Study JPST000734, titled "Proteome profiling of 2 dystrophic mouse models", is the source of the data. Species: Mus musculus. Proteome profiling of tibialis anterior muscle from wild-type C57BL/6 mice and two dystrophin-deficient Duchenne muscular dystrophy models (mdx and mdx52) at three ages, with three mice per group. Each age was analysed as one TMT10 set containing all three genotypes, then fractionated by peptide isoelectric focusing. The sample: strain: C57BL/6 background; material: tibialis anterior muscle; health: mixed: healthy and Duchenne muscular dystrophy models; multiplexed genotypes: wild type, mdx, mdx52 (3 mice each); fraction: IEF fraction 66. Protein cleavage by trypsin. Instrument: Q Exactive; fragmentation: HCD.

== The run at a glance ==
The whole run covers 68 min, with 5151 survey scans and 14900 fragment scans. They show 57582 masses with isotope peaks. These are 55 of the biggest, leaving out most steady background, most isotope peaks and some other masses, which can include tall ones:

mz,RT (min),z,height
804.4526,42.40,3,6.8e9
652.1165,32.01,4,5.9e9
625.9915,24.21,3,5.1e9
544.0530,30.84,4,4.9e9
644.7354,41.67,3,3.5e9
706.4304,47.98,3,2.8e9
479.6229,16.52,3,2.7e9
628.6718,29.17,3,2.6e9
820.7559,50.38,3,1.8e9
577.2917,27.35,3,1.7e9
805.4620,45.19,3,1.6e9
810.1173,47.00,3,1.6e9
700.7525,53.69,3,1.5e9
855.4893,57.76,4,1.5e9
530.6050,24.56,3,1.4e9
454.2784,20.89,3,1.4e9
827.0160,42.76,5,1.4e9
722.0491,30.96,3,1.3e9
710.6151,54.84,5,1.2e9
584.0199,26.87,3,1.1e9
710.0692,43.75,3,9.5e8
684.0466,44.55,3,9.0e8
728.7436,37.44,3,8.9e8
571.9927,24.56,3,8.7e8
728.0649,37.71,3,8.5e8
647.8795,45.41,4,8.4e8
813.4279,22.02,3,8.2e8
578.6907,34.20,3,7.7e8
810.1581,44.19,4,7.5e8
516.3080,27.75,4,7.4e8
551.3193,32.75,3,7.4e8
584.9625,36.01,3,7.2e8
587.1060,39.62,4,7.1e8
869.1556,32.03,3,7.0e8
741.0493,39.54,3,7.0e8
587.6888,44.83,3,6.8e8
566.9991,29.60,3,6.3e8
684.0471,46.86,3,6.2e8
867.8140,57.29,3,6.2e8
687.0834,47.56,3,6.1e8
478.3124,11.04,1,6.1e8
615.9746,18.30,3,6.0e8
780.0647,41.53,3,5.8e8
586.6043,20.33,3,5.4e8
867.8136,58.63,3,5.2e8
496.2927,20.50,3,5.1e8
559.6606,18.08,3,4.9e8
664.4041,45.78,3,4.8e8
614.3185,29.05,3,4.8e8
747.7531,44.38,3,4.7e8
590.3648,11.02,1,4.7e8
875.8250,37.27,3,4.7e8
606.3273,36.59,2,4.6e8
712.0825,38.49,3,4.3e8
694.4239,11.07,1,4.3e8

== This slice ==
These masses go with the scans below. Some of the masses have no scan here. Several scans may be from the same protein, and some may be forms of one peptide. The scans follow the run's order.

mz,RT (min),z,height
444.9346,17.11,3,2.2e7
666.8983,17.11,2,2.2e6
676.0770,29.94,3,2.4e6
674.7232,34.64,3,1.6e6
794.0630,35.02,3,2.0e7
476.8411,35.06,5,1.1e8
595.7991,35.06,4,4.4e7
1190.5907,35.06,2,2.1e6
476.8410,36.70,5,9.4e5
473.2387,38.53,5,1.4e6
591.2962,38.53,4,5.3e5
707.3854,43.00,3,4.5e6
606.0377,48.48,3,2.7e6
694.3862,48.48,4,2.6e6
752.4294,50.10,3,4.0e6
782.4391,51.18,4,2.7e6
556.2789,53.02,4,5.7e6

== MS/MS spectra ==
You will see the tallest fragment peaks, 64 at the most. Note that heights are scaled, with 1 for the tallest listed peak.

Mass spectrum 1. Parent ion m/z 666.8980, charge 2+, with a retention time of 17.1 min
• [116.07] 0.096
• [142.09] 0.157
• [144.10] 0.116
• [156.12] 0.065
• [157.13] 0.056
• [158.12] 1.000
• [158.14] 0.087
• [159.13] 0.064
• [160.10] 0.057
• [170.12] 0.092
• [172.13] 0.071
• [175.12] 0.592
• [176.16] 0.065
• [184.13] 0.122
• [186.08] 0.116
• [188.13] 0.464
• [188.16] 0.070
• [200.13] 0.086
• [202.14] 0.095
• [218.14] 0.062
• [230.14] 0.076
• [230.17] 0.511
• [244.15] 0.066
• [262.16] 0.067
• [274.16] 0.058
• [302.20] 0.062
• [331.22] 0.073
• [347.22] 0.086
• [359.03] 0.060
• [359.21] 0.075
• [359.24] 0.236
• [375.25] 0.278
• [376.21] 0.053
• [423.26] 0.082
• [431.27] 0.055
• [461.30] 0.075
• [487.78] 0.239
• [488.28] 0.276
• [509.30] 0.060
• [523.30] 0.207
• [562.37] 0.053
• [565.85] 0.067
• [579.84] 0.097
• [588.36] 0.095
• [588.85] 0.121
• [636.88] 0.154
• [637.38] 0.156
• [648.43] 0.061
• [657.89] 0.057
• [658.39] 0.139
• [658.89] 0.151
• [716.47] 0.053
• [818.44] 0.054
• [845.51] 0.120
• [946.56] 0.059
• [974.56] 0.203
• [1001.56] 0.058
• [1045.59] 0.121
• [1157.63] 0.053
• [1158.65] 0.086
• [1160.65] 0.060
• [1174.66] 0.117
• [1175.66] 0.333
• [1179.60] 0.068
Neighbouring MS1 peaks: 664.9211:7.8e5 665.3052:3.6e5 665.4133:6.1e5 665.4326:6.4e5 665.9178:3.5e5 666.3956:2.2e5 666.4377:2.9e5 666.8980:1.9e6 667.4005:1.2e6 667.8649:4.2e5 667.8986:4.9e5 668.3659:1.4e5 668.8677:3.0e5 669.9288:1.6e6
Best match: [TMT6plex]-EK[TMT6plex]EEAIR
Reliability: 0.95
From: Epidermal growth factor receptor substrate 15-like 1 (Eps15l1, Q60902)
Identified fragments:
mz,ion
175.12,y1 +R
359.24,y3 +AI
488.28,y4 +E
359.21,b1 +[TMT6plex]-E
716.47,b2 +K[TMT6plex]
845.51,b3 +E
974.56,b4 +E
487.78,b4^2
1045.59,b5 +A
523.30,b5^2
579.84,b6^2 +I
331.22,a1
946.56,a4
657.89,p-18^2
658.39,p-17^2
230.17,cleaved tag
658.89,p-17^2+i

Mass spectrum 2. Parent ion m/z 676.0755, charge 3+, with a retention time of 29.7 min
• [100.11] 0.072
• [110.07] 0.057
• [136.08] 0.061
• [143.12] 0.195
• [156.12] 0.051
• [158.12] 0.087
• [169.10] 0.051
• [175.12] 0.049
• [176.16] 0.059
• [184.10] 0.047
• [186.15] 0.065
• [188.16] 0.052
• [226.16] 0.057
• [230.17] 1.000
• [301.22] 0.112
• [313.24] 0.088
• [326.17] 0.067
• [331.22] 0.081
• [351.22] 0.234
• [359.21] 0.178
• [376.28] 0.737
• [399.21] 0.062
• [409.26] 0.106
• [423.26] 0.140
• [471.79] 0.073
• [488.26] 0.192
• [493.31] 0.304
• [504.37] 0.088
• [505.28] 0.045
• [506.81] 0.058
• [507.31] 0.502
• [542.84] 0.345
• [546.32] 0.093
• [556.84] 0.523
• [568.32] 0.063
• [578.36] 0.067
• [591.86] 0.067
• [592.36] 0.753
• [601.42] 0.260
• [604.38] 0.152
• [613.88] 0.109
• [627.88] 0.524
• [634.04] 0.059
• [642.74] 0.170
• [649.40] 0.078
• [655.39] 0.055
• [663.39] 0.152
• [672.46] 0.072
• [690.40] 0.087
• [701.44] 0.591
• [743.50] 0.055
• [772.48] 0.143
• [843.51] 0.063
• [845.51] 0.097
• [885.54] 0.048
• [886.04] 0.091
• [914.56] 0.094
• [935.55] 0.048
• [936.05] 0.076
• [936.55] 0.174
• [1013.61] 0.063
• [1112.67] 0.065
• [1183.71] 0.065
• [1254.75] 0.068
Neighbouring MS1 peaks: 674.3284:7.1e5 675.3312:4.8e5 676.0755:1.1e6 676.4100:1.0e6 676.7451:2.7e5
Best match: [TMT6plex]-EEK[TMT6plex]PAVAAAPK[Succinyl]K[TMT6plex]
Reliability: 0.90
From: Alpha-crystallin B chain (Cryab, P23927)
Identified fragments:
mz,ion
376.28,y1 +K[TMT6plex]
604.38,y2 +K[Succinyl]
701.44,y3 +P
351.22,y3^2
772.48,y4 +A
843.51,y5 +A
914.56,y6 +A
359.21,b1 +[TMT6plex]-E
488.26,b2 +E
845.51,b3 +K[TMT6plex]
423.26,b3^2
471.79,b4^2 +P
1013.61,b5 +A
507.31,b5^2
1112.67,b6 +V
556.84,b6^2
1183.71,b7 +A
592.36,b7^2
1254.75,b8 +A
627.88,b8^2
663.39,b9^2 +A
331.22,a1
169.10,int PA
326.17,int PK[Succinyl]
655.39,int EK[TMT6plex]PA
230.17,cleaved tag

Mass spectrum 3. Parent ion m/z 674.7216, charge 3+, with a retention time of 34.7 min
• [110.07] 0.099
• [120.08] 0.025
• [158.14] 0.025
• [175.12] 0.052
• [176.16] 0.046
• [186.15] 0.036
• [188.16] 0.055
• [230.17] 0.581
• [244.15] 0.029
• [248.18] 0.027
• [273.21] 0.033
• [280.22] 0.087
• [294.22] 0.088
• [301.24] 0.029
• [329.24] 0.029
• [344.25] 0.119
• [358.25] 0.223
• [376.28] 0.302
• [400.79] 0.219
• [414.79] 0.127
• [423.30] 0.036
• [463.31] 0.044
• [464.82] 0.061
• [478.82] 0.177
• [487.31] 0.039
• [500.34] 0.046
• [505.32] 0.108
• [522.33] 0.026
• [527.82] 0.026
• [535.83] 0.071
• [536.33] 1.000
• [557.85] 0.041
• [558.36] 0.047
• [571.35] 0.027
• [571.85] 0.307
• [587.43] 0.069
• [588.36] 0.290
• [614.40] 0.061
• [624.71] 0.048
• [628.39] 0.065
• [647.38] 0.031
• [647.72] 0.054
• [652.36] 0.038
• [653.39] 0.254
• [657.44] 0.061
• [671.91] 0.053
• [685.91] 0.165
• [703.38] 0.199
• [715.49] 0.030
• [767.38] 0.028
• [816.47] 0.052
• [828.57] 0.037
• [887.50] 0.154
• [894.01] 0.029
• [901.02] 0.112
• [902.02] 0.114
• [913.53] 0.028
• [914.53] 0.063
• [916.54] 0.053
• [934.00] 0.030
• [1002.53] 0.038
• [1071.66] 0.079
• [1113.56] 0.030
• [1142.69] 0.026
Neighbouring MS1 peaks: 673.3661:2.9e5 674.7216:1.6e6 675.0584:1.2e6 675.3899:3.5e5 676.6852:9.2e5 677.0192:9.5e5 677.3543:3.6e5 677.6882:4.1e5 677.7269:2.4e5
Best match: [TMT6plex]-K[TMT6plex]QIQDAIDM[Oxidation]EK[TMT6plex]
Reliability: 0.99
From: ATP synthase peripheral stalk subunit b, mitochondrial (Atp5pb, Q9CQQ7)
Identified fragments:
mz,ion
376.28,y1 +K[TMT6plex]
505.32,y2 +E
652.36,y3 +M[Oxidation]
767.38,y4 +D
587.43,b1 +[TMT6plex]-K[TMT6plex]
294.22,b1^2
715.49,b2 +Q
358.25,b2^2
828.57,b3 +I
414.79,b3^2
478.82,b4^2 +Q
1071.66,b5 +D
536.33,b5^2
1142.69,b6 +A
571.85,b6^2
628.39,b7^2 +I
685.91,b8^2 +D
487.31,y2-18
244.15,y2-18^2
588.36,y3-64
703.38,y4-64
816.47,y5-64
887.50,y6-64
1002.53,y7-64
527.82,b5-17^2
653.39,p-64^3
230.17,cleaved tag

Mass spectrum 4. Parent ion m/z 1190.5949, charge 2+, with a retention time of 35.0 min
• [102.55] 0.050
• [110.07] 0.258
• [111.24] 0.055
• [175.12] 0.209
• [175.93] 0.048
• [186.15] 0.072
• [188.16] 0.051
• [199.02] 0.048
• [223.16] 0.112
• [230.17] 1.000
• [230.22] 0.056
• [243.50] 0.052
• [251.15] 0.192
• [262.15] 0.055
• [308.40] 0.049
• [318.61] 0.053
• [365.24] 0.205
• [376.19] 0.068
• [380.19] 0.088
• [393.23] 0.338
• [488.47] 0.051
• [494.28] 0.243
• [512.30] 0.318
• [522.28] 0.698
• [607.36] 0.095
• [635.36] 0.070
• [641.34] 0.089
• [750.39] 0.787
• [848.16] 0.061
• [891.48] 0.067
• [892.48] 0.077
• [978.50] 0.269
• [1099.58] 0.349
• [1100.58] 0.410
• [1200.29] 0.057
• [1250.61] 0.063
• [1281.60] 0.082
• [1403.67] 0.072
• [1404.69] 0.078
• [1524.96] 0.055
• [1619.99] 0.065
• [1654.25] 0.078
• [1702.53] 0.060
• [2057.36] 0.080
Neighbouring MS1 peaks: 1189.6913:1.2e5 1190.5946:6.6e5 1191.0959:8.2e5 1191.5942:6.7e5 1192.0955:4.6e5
Best match: [TMT6plex]-YEIDLDTSDHAHLEHISR
Reliability: 0.99
From: ATP-dependent 6-phosphofructokinase, muscle type (Pfkm, P47857)
Identified fragments:
mz,ion
175.12,y1 +R
262.15,y2 +S
512.30,y4 +HI
641.34,y5 +E
891.48,y7 +HL
1099.58,y9 +HA
393.23,b1 +[TMT6plex]-Y
522.28,b2 +E
635.36,b3 +I
750.39,b4 +D
978.50,b6 +LD
1281.60,b9 +TSD
365.24,a1
494.28,a2
607.36,a3
223.16,int HL-28
251.15,int HL
380.19,int HLE
110.07,Imm-H
230.17,cleaved tag
1100.58,y9+i

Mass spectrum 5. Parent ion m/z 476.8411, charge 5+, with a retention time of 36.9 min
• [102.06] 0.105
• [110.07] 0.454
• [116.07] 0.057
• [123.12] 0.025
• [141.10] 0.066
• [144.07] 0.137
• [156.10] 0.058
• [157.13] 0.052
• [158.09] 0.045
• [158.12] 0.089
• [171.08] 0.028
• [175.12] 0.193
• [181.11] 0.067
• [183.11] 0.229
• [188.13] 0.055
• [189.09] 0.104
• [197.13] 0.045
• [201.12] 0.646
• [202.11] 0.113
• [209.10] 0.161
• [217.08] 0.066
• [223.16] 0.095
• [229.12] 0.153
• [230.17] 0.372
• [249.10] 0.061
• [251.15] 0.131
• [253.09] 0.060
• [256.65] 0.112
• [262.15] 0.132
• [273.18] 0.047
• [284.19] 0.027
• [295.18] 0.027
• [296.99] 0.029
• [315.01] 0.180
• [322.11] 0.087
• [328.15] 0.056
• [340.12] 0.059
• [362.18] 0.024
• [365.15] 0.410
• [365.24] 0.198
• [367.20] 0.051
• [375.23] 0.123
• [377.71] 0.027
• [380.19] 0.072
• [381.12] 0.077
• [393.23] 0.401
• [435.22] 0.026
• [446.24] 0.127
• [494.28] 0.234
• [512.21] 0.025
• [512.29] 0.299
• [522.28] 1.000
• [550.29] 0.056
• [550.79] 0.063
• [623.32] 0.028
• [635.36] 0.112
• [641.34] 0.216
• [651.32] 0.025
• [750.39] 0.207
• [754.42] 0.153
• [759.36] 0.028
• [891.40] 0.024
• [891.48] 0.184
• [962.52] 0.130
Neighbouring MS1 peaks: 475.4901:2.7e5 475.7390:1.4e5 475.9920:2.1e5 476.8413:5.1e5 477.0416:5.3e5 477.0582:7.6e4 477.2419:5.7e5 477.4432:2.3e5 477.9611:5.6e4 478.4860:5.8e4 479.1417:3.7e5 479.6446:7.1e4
Same neutral mass as scan 4, in a different charge state, but 2 min later. The peaks in common include that scan's b2, b3, b4, y1, y2, y4, y5 and y7.
Best match: [TMT6plex]-YEIDLDTSDHAHLEHISR
Reliability: 0.99
From: ATP-dependent 6-phosphofructokinase, muscle type (Pfkm, P47857)
Identified fragments:
mz,ion
175.12,y1 +R
262.15,y2 +S
375.23,y3 +I
512.29,y4 +H
256.65,y4^2
641.34,y5 +E
754.42,y6 +L
377.71,y6^2
891.48,y7 +H
446.24,y7^2
962.52,y8 +A
550.29,y9^2 +H
367.20,y9^3
651.32,y11^2 +SD
759.36,y13^2 +DT
393.23,b1 +[TMT6plex]-Y
522.28,b2 +E
635.36,b3 +I
750.39,b4 +D
158.09,y1-17
623.32,y5-18
365.24,a1
494.28,a2
171.08,int TS-18
181.11,int HA-28
183.11,int IS-18
189.09,int TS
201.12,int IS
209.10,int HA
217.08,int DT
223.16,int HL-28
229.12,int ID
251.15,int HL
253.09,int DH
322.11,int SDH-18
340.12,int SDH
362.18,int HLE-18
380.19,int HLE
102.06,Imm-E
110.07,Imm-H
230.17,cleaved tag
550.79,y9^2+i

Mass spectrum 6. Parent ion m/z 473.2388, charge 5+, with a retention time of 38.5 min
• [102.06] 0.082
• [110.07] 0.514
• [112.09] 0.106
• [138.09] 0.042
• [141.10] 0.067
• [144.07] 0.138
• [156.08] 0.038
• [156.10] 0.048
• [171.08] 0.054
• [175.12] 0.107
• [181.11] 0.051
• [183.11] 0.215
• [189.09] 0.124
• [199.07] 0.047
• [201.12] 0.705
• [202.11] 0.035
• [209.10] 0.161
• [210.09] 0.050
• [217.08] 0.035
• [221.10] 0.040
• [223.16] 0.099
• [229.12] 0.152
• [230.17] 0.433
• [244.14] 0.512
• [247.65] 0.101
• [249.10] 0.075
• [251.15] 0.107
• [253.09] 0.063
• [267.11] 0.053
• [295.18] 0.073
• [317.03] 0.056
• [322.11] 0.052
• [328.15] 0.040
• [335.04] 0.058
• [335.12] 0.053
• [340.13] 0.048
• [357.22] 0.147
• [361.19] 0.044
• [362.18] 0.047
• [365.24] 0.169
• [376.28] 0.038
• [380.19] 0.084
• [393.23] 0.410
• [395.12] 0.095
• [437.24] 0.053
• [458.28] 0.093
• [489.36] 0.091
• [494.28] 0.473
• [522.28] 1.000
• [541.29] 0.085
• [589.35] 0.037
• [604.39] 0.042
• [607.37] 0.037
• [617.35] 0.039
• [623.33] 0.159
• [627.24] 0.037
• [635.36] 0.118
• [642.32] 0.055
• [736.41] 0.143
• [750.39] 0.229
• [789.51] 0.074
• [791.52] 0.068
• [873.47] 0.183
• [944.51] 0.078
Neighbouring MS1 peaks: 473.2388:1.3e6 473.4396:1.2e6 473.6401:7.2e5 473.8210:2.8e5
Against scan 5, this peptide measures about 18.01 Da lighter. Recurring here: that scan's b1, b2, b3, b4 and y1. Shifted by that mass, divided by the ion's charge: that scan's y2 to 244.14, y3 to 357.22, y4 to 494.28, y4^2 to 247.65, y5 to 623.33.
Best match: [TMT6plex]-YEIDLDTSDHAHLEHIS[Dehydrated]R
Reliability: 0.90
From: ATP-dependent 6-phosphofructokinase, muscle type (Pfkm, P47857)
Identified fragments:
mz,ion
175.12,y1 +R
244.14,y2 +S[Dehydrated]
357.22,y3 +I
494.28,y4 +H
247.65,y4^2
623.33,y5 +E
736.41,y6 +L
873.47,y7 +H
437.24,y7^2
944.51,y8 +A
541.29,y9^2 +H
361.19,y9^3
642.32,y11^2 +SD
393.23,b1 +[TMT6plex]-Y
522.28,b2 +E
635.36,b3 +I
750.39,b4 +D
617.35,b3-18
365.24,a1
607.37,a3
171.08,int TS-18
181.11,int HA-28
183.11,int IS[Dehydrated]
189.09,int TS
199.07,int DT-18
201.12,int ID-28
209.10,int HA
217.08,int DT
223.16,int HL-28
229.12,int ID
249.10,int EH-18
251.15,int HL
253.09,int DH
267.11,int EH
322.11,int SDH-18
340.13,int SDH
362.18,int HLE-18
380.19,int HLE
102.06,Imm-E
110.07,Imm-H
112.09,Imm-R-17
230.17,cleaved tag

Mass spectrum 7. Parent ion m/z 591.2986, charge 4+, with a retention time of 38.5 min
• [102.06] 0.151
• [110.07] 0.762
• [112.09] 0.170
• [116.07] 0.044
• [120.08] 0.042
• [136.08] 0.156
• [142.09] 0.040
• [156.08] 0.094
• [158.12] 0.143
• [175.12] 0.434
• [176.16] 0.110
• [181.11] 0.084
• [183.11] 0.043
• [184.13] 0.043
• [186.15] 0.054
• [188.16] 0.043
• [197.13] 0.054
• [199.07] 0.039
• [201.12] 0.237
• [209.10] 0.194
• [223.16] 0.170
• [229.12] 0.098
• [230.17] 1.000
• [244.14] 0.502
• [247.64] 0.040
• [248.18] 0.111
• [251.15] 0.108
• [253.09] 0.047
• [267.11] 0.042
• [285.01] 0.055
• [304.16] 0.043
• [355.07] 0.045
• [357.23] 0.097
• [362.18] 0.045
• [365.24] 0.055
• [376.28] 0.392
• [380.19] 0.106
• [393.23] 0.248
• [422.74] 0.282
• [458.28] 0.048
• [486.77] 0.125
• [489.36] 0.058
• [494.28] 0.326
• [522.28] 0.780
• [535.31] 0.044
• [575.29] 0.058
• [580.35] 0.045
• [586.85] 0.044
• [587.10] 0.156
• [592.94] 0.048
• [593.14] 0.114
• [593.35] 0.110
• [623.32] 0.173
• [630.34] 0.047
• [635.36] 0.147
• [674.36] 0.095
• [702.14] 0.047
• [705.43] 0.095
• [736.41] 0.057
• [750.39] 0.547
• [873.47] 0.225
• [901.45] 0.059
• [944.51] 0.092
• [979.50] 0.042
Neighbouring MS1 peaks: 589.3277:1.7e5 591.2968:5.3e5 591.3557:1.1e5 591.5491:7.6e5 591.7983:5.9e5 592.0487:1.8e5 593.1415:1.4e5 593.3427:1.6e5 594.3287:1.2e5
Same neutral mass as scan 6, at another charge and at about the same time. The peaks in common include scan 6's y2, y3, y4, y4^2, y5, y6, y7 and y8.
Best match: [TMT6plex]-YEIDLDTSDHAHLEHIS[Dehydrated]R
Reliability: 0.90
From: ATP-dependent 6-phosphofructokinase, muscle type (Pfkm, P47857)
Identified fragments:
mz,ion
175.12,y1 +R
244.14,y2 +S[Dehydrated]
357.23,y3 +I
494.28,y4 +H
247.64,y4^2
623.32,y5 +E
736.41,y6 +L
873.47,y7 +H
944.51,y8 +A
393.23,b1 +[TMT6plex]-Y
522.28,b2 +E
635.36,b3 +I
750.39,b4 +D
365.24,a1
181.11,int HA-28
183.11,int IS[Dehydrated]
201.12,int ID-28
209.10,int HA
223.16,int HL-28
229.12,int ID
251.15,int HL
253.09,int DH
267.11,int EH
362.18,int HLE-18
380.19,int HLE
102.06,Imm-E
110.07,Imm-H
112.09,Imm-R-17
136.08,Imm-Y
230.17,cleaved tag

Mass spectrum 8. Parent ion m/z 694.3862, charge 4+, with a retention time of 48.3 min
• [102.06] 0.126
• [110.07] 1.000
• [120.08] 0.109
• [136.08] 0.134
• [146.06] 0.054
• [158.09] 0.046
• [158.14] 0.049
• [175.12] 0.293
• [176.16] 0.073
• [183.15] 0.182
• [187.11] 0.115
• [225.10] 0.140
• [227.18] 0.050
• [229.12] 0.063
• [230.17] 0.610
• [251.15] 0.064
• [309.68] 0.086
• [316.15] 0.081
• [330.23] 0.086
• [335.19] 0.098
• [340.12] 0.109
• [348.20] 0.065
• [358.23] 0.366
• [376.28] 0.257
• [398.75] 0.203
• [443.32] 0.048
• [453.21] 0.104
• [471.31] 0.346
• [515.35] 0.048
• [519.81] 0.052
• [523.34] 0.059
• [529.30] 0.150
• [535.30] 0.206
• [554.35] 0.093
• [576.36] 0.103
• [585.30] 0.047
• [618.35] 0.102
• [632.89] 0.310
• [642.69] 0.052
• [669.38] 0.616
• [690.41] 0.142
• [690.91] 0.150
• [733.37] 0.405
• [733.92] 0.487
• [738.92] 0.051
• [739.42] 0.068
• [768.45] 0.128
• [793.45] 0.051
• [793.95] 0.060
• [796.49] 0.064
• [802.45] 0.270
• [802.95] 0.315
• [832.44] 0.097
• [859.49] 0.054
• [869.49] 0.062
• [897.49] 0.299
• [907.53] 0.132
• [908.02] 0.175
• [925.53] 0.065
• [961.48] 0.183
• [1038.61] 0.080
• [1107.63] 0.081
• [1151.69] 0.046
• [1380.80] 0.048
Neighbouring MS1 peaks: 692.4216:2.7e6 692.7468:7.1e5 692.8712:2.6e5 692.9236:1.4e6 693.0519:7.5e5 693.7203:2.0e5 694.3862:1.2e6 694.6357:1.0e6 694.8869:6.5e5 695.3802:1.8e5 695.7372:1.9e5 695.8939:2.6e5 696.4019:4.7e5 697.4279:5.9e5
Best match: [TMT6plex]-QLM[Oxidation]DVEPIHSDILLETYK[TMT6plex]R
Reliability: 0.99
From: Receptor-type tyrosine-protein phosphatase C (Ptprc, P06800)
Identified fragments:
mz,ion
175.12,y1 +R
796.49,y4 +TYK[TMT6plex]
398.75,y4^2
925.53,y5 +E
1038.61,y6 +L
519.81,y6^2
1151.69,y7 +L
576.36,y7^2
632.89,y8^2 +I
690.41,y9^2 +D
733.92,y10^2 +S
802.45,y11^2 +H
535.30,y11^3
907.53,y13^2 +PI
358.23,b1 +[TMT6plex]-Q
471.31,b2 +L
618.35,b3 +M[Oxidation]
733.37,b4 +D
832.44,b5 +V
961.48,b6 +E
158.09,y1-17
515.35,y2-17
793.45,y11-18^2
554.35,b3-64
669.38,b4-64
768.45,b5-64
897.49,b6-64
1107.63,b8-64
330.23,a1
443.32,a2
225.10,int HS
227.18,int IL
229.12,int VE
251.15,int IH
316.15,int SDI
340.12,int HSD
348.20,int PIH
453.21,int IHSD
102.06,Imm-E
110.07,Imm-H
136.08,Imm-Y
230.17,cleaved tag
690.91,y9^2+i
793.95,y11-18^2+i
802.95,y11^2+i
908.02,y13^2+i

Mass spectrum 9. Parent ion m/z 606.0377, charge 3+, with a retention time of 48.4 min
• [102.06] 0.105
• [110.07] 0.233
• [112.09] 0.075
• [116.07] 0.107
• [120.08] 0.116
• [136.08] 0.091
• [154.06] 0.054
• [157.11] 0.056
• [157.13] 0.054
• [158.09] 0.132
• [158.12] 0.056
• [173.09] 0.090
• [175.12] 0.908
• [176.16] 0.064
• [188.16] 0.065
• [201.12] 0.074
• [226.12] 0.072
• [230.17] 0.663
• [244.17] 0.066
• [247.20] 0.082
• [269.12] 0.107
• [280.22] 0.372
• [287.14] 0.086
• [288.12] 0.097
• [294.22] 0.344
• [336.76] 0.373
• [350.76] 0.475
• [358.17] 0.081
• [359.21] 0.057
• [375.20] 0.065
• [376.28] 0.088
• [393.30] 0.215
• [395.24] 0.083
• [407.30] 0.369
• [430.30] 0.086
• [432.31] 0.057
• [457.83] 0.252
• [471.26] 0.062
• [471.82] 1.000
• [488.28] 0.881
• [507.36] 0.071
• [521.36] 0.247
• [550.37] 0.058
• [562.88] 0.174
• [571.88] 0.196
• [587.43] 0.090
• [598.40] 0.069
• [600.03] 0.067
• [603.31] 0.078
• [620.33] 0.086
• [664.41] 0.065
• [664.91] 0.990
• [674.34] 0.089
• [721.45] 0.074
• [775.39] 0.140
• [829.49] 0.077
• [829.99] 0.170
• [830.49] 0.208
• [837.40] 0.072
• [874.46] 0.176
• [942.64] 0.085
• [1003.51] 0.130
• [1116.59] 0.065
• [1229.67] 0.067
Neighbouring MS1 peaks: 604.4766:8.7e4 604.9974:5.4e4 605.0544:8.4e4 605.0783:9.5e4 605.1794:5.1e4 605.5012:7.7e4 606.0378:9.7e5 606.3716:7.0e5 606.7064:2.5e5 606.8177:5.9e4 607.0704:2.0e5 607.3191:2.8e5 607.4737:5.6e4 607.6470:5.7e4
Best match: [TMT6plex]-K[TMT6plex]LLEVTADLAER
Reliability: 0.99
From: Smoothelin (Smtn, Q921U8)
Identified fragments:
mz,ion
175.12,y1 +R
375.20,y3 +AE
488.28,y4 +L
603.31,y5 +D
674.34,y6 +A
775.39,y7 +T
874.46,y8 +V
1003.51,y9 +E
1116.59,y10 +L
1229.67,y11 +L
587.43,b1 +[TMT6plex]-K[TMT6plex]
294.22,b1^2
350.76,b2^2 +L
407.30,b3^2 +L
942.64,b4 +E
471.82,b4^2
521.36,b5^2 +V
571.88,b6^2 +T
664.91,b8^2 +AD
721.45,b9^2 +L
157.11,y1-18
158.09,y1-17
287.14,y2-17
358.17,y3-17
471.26,y4-17
562.88,b6-18^2
598.40,b7-18^2
600.03,p-18^3
173.09,int TA
201.12,int VT
288.12,int TAD
102.06,Imm-E
112.09,Imm-R-17
230.17,cleaved tag

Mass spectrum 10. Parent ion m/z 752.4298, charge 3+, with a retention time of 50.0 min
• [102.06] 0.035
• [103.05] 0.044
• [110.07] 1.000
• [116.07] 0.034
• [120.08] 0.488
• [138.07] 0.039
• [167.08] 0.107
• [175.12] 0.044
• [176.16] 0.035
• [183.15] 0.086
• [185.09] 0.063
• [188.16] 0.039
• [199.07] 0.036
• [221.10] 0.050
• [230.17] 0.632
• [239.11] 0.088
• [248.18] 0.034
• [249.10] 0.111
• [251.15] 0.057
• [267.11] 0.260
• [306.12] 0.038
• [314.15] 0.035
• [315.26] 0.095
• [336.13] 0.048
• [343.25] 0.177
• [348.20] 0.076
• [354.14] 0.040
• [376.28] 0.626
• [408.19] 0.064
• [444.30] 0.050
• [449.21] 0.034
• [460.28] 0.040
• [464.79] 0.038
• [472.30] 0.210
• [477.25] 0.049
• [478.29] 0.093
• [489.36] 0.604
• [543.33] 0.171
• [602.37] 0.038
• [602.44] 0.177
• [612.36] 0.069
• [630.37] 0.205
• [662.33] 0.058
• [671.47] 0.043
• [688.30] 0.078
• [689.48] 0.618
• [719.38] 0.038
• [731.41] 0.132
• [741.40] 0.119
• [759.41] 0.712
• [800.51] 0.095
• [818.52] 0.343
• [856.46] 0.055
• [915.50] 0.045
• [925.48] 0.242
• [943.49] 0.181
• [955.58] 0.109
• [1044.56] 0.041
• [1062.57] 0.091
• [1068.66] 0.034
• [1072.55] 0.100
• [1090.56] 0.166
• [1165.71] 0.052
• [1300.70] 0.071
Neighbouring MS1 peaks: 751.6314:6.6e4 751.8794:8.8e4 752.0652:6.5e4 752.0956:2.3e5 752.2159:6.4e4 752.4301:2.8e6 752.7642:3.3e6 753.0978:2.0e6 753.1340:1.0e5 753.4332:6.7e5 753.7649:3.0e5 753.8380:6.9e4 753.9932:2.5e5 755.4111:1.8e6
Best match: [TMT6plex]-IEASEPSFPLHESILK[TMT6plex]
Reliability: 0.99
From: Lamina-associated polypeptide 2, isoforms alpha/zeta (Tmpo, Q61033)
Identified fragments:
mz,ion
376.28,y1 +K[TMT6plex]
489.36,y2 +L
602.44,y3 +I
689.48,y4 +S
818.52,y5 +E
955.58,y6 +H
478.29,y6^2
1068.66,y7 +L
1165.71,y8 +P
343.25,b1 +[TMT6plex]-I
472.30,b2 +E
543.33,b3 +A
630.37,b4 +S
759.41,b5 +E
856.46,b6 +P
943.49,b7 +S
1090.56,b8 +F
1300.70,b10 +PL
719.38,b11^2 +H
671.47,y4-18
800.51,y5-18
612.36,b4-18
741.40,b5-18
925.48,b7-18
1072.55,b8-18
315.26,a1
444.30,a2
602.37,a4
731.41,a5
915.50,a7
1062.57,a8
167.08,int PS-18
185.09,int PS
239.11,int HE-28
249.10,int HE-18
251.15,int LH
267.11,int HE
336.13,int HES-18
348.20,int PLH
354.14,int HES
477.25,int PLHE
102.06,Imm-E
110.07,Imm-H
120.08,Imm-F
230.17,cleaved tag

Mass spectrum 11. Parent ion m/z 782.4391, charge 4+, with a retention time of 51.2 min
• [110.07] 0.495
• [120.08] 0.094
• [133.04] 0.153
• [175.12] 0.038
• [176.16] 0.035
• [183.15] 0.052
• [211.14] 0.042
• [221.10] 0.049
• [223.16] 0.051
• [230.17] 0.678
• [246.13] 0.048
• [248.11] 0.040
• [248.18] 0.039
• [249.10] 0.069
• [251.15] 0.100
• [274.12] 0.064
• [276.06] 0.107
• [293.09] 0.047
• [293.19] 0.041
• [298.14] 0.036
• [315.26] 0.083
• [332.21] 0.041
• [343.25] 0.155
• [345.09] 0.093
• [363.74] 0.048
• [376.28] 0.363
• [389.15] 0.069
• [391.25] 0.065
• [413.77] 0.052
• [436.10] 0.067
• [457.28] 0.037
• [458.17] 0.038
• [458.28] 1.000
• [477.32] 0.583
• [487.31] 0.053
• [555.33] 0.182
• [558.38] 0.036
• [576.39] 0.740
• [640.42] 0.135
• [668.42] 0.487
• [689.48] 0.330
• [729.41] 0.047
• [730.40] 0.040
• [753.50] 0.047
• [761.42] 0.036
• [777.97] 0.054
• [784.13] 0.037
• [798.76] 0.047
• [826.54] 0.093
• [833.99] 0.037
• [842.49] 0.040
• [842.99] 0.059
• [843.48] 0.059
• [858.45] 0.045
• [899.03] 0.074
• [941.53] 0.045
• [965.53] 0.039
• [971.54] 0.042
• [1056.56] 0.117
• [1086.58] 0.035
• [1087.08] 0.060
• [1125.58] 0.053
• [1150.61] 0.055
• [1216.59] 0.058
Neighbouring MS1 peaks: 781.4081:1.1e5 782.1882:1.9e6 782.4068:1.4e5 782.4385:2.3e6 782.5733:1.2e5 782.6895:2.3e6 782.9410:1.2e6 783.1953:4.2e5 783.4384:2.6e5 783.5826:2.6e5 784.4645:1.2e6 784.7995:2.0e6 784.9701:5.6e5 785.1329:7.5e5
Best match: [TMT6plex]-LDPILC[Carbamidomethyl]DC[Carbamidomethyl]ILEK[TMT6plex]NEQHLVTK[TMT6plex] isolated at M+1
Reliability: 0.99
From: Eukaryotic translation initiation factor 2D (Eif2d, Q61211)
Identified fragments:
mz,ion
376.28,y1 +K[TMT6plex]
477.32,y2 +T
576.39,y3 +V
689.48,y4 +L
826.54,y5 +H
413.77,y5^2
777.97,y9^2
842.49,y10^2 +E
899.03,y11^2 +L
343.25,b1 +[TMT6plex]-L
458.28,b2 +D
555.33,b3 +P
668.42,b4 +I
941.53,b6 +LC[Carbamidomethyl]
1056.56,b7 +D
1216.59,b8 +C[Carbamidomethyl]
1086.58,b14^2
1150.61,b15^2 +Q
558.38,y3-18
833.99,y10-17^2
315.26,a1
640.42,a4
183.15,int PI-28
211.14,int PI
223.16,int HL-28
246.13,int LC[Carbamidomethyl]-28
251.15,int HL
274.12,int LC[Carbamidomethyl]
276.06,int C[Carbamidomethyl]D
389.15,int LC[Carbamidomethyl]D
436.10,int C[Carbamidomethyl]DC[Carbamidomethyl]
487.31,int EK[TMT6plex]
729.41,int K[TMT6plex]NEQ
730.40,int EK[TMT6plex]NE
110.07,Imm-H
133.04,Imm-C(cam)
230.17,cleaved tag
842.99,y10^2+i
1087.08,b14^2+i

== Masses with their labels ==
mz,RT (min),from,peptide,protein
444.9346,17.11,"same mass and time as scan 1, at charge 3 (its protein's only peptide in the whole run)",[TMT6plex]-EK[TMT6plex]EEAIR,Eps15l1 (rests on one peptide)
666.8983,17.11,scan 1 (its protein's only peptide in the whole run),[TMT6plex]-EK[TMT6plex]EEAIR,Eps15l1 (rests on one peptide)
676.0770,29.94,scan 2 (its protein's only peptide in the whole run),[TMT6plex]-EEK[TMT6plex]PAVAAAPK[Succinyl]K[TMT6plex],Cryab (rests on one peptide)
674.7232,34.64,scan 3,[TMT6plex]-K[TMT6plex]QIQDAIDM[Oxidation]EK[TMT6plex],Atp5pb
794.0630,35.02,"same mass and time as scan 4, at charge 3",[TMT6plex]-YEIDLDTSDHAHLEHISR,Pfkm
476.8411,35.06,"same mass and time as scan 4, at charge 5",[TMT6plex]-YEIDLDTSDHAHLEHISR,Pfkm
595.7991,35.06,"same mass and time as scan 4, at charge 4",[TMT6plex]-YEIDLDTSDHAHLEHISR,Pfkm
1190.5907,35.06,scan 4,[TMT6plex]-YEIDLDTSDHAHLEHISR,Pfkm
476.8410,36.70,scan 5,[TMT6plex]-YEIDLDTSDHAHLEHISR,Pfkm
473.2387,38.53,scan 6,[TMT6plex]-YEIDLDTSDHAHLEHIS[Dehydrated]R,Pfkm
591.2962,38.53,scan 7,[TMT6plex]-YEIDLDTSDHAHLEHIS[Dehydrated]R,Pfkm
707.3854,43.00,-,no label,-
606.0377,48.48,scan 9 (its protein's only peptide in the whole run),[TMT6plex]-K[TMT6plex]LLEVTADLAER,Smtn (rests on one peptide)
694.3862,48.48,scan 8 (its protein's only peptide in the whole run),[TMT6plex]-QLM[Oxidation]DVEPIHSDILLETYK[TMT6plex]R,Ptprc (rests on one peptide)
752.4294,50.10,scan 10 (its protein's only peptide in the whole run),[TMT6plex]-IEASEPSFPLHESILK[TMT6plex],Tmpo (rests on one peptide)
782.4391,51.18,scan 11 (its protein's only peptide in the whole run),[TMT6plex]-LDPILC[Carbamidomethyl]DC[Carbamidomethyl]ILEK[TMT6plex]NEQHLVTK[TMT6plex] isolated at M+1,Eif2d (rests on one peptide)
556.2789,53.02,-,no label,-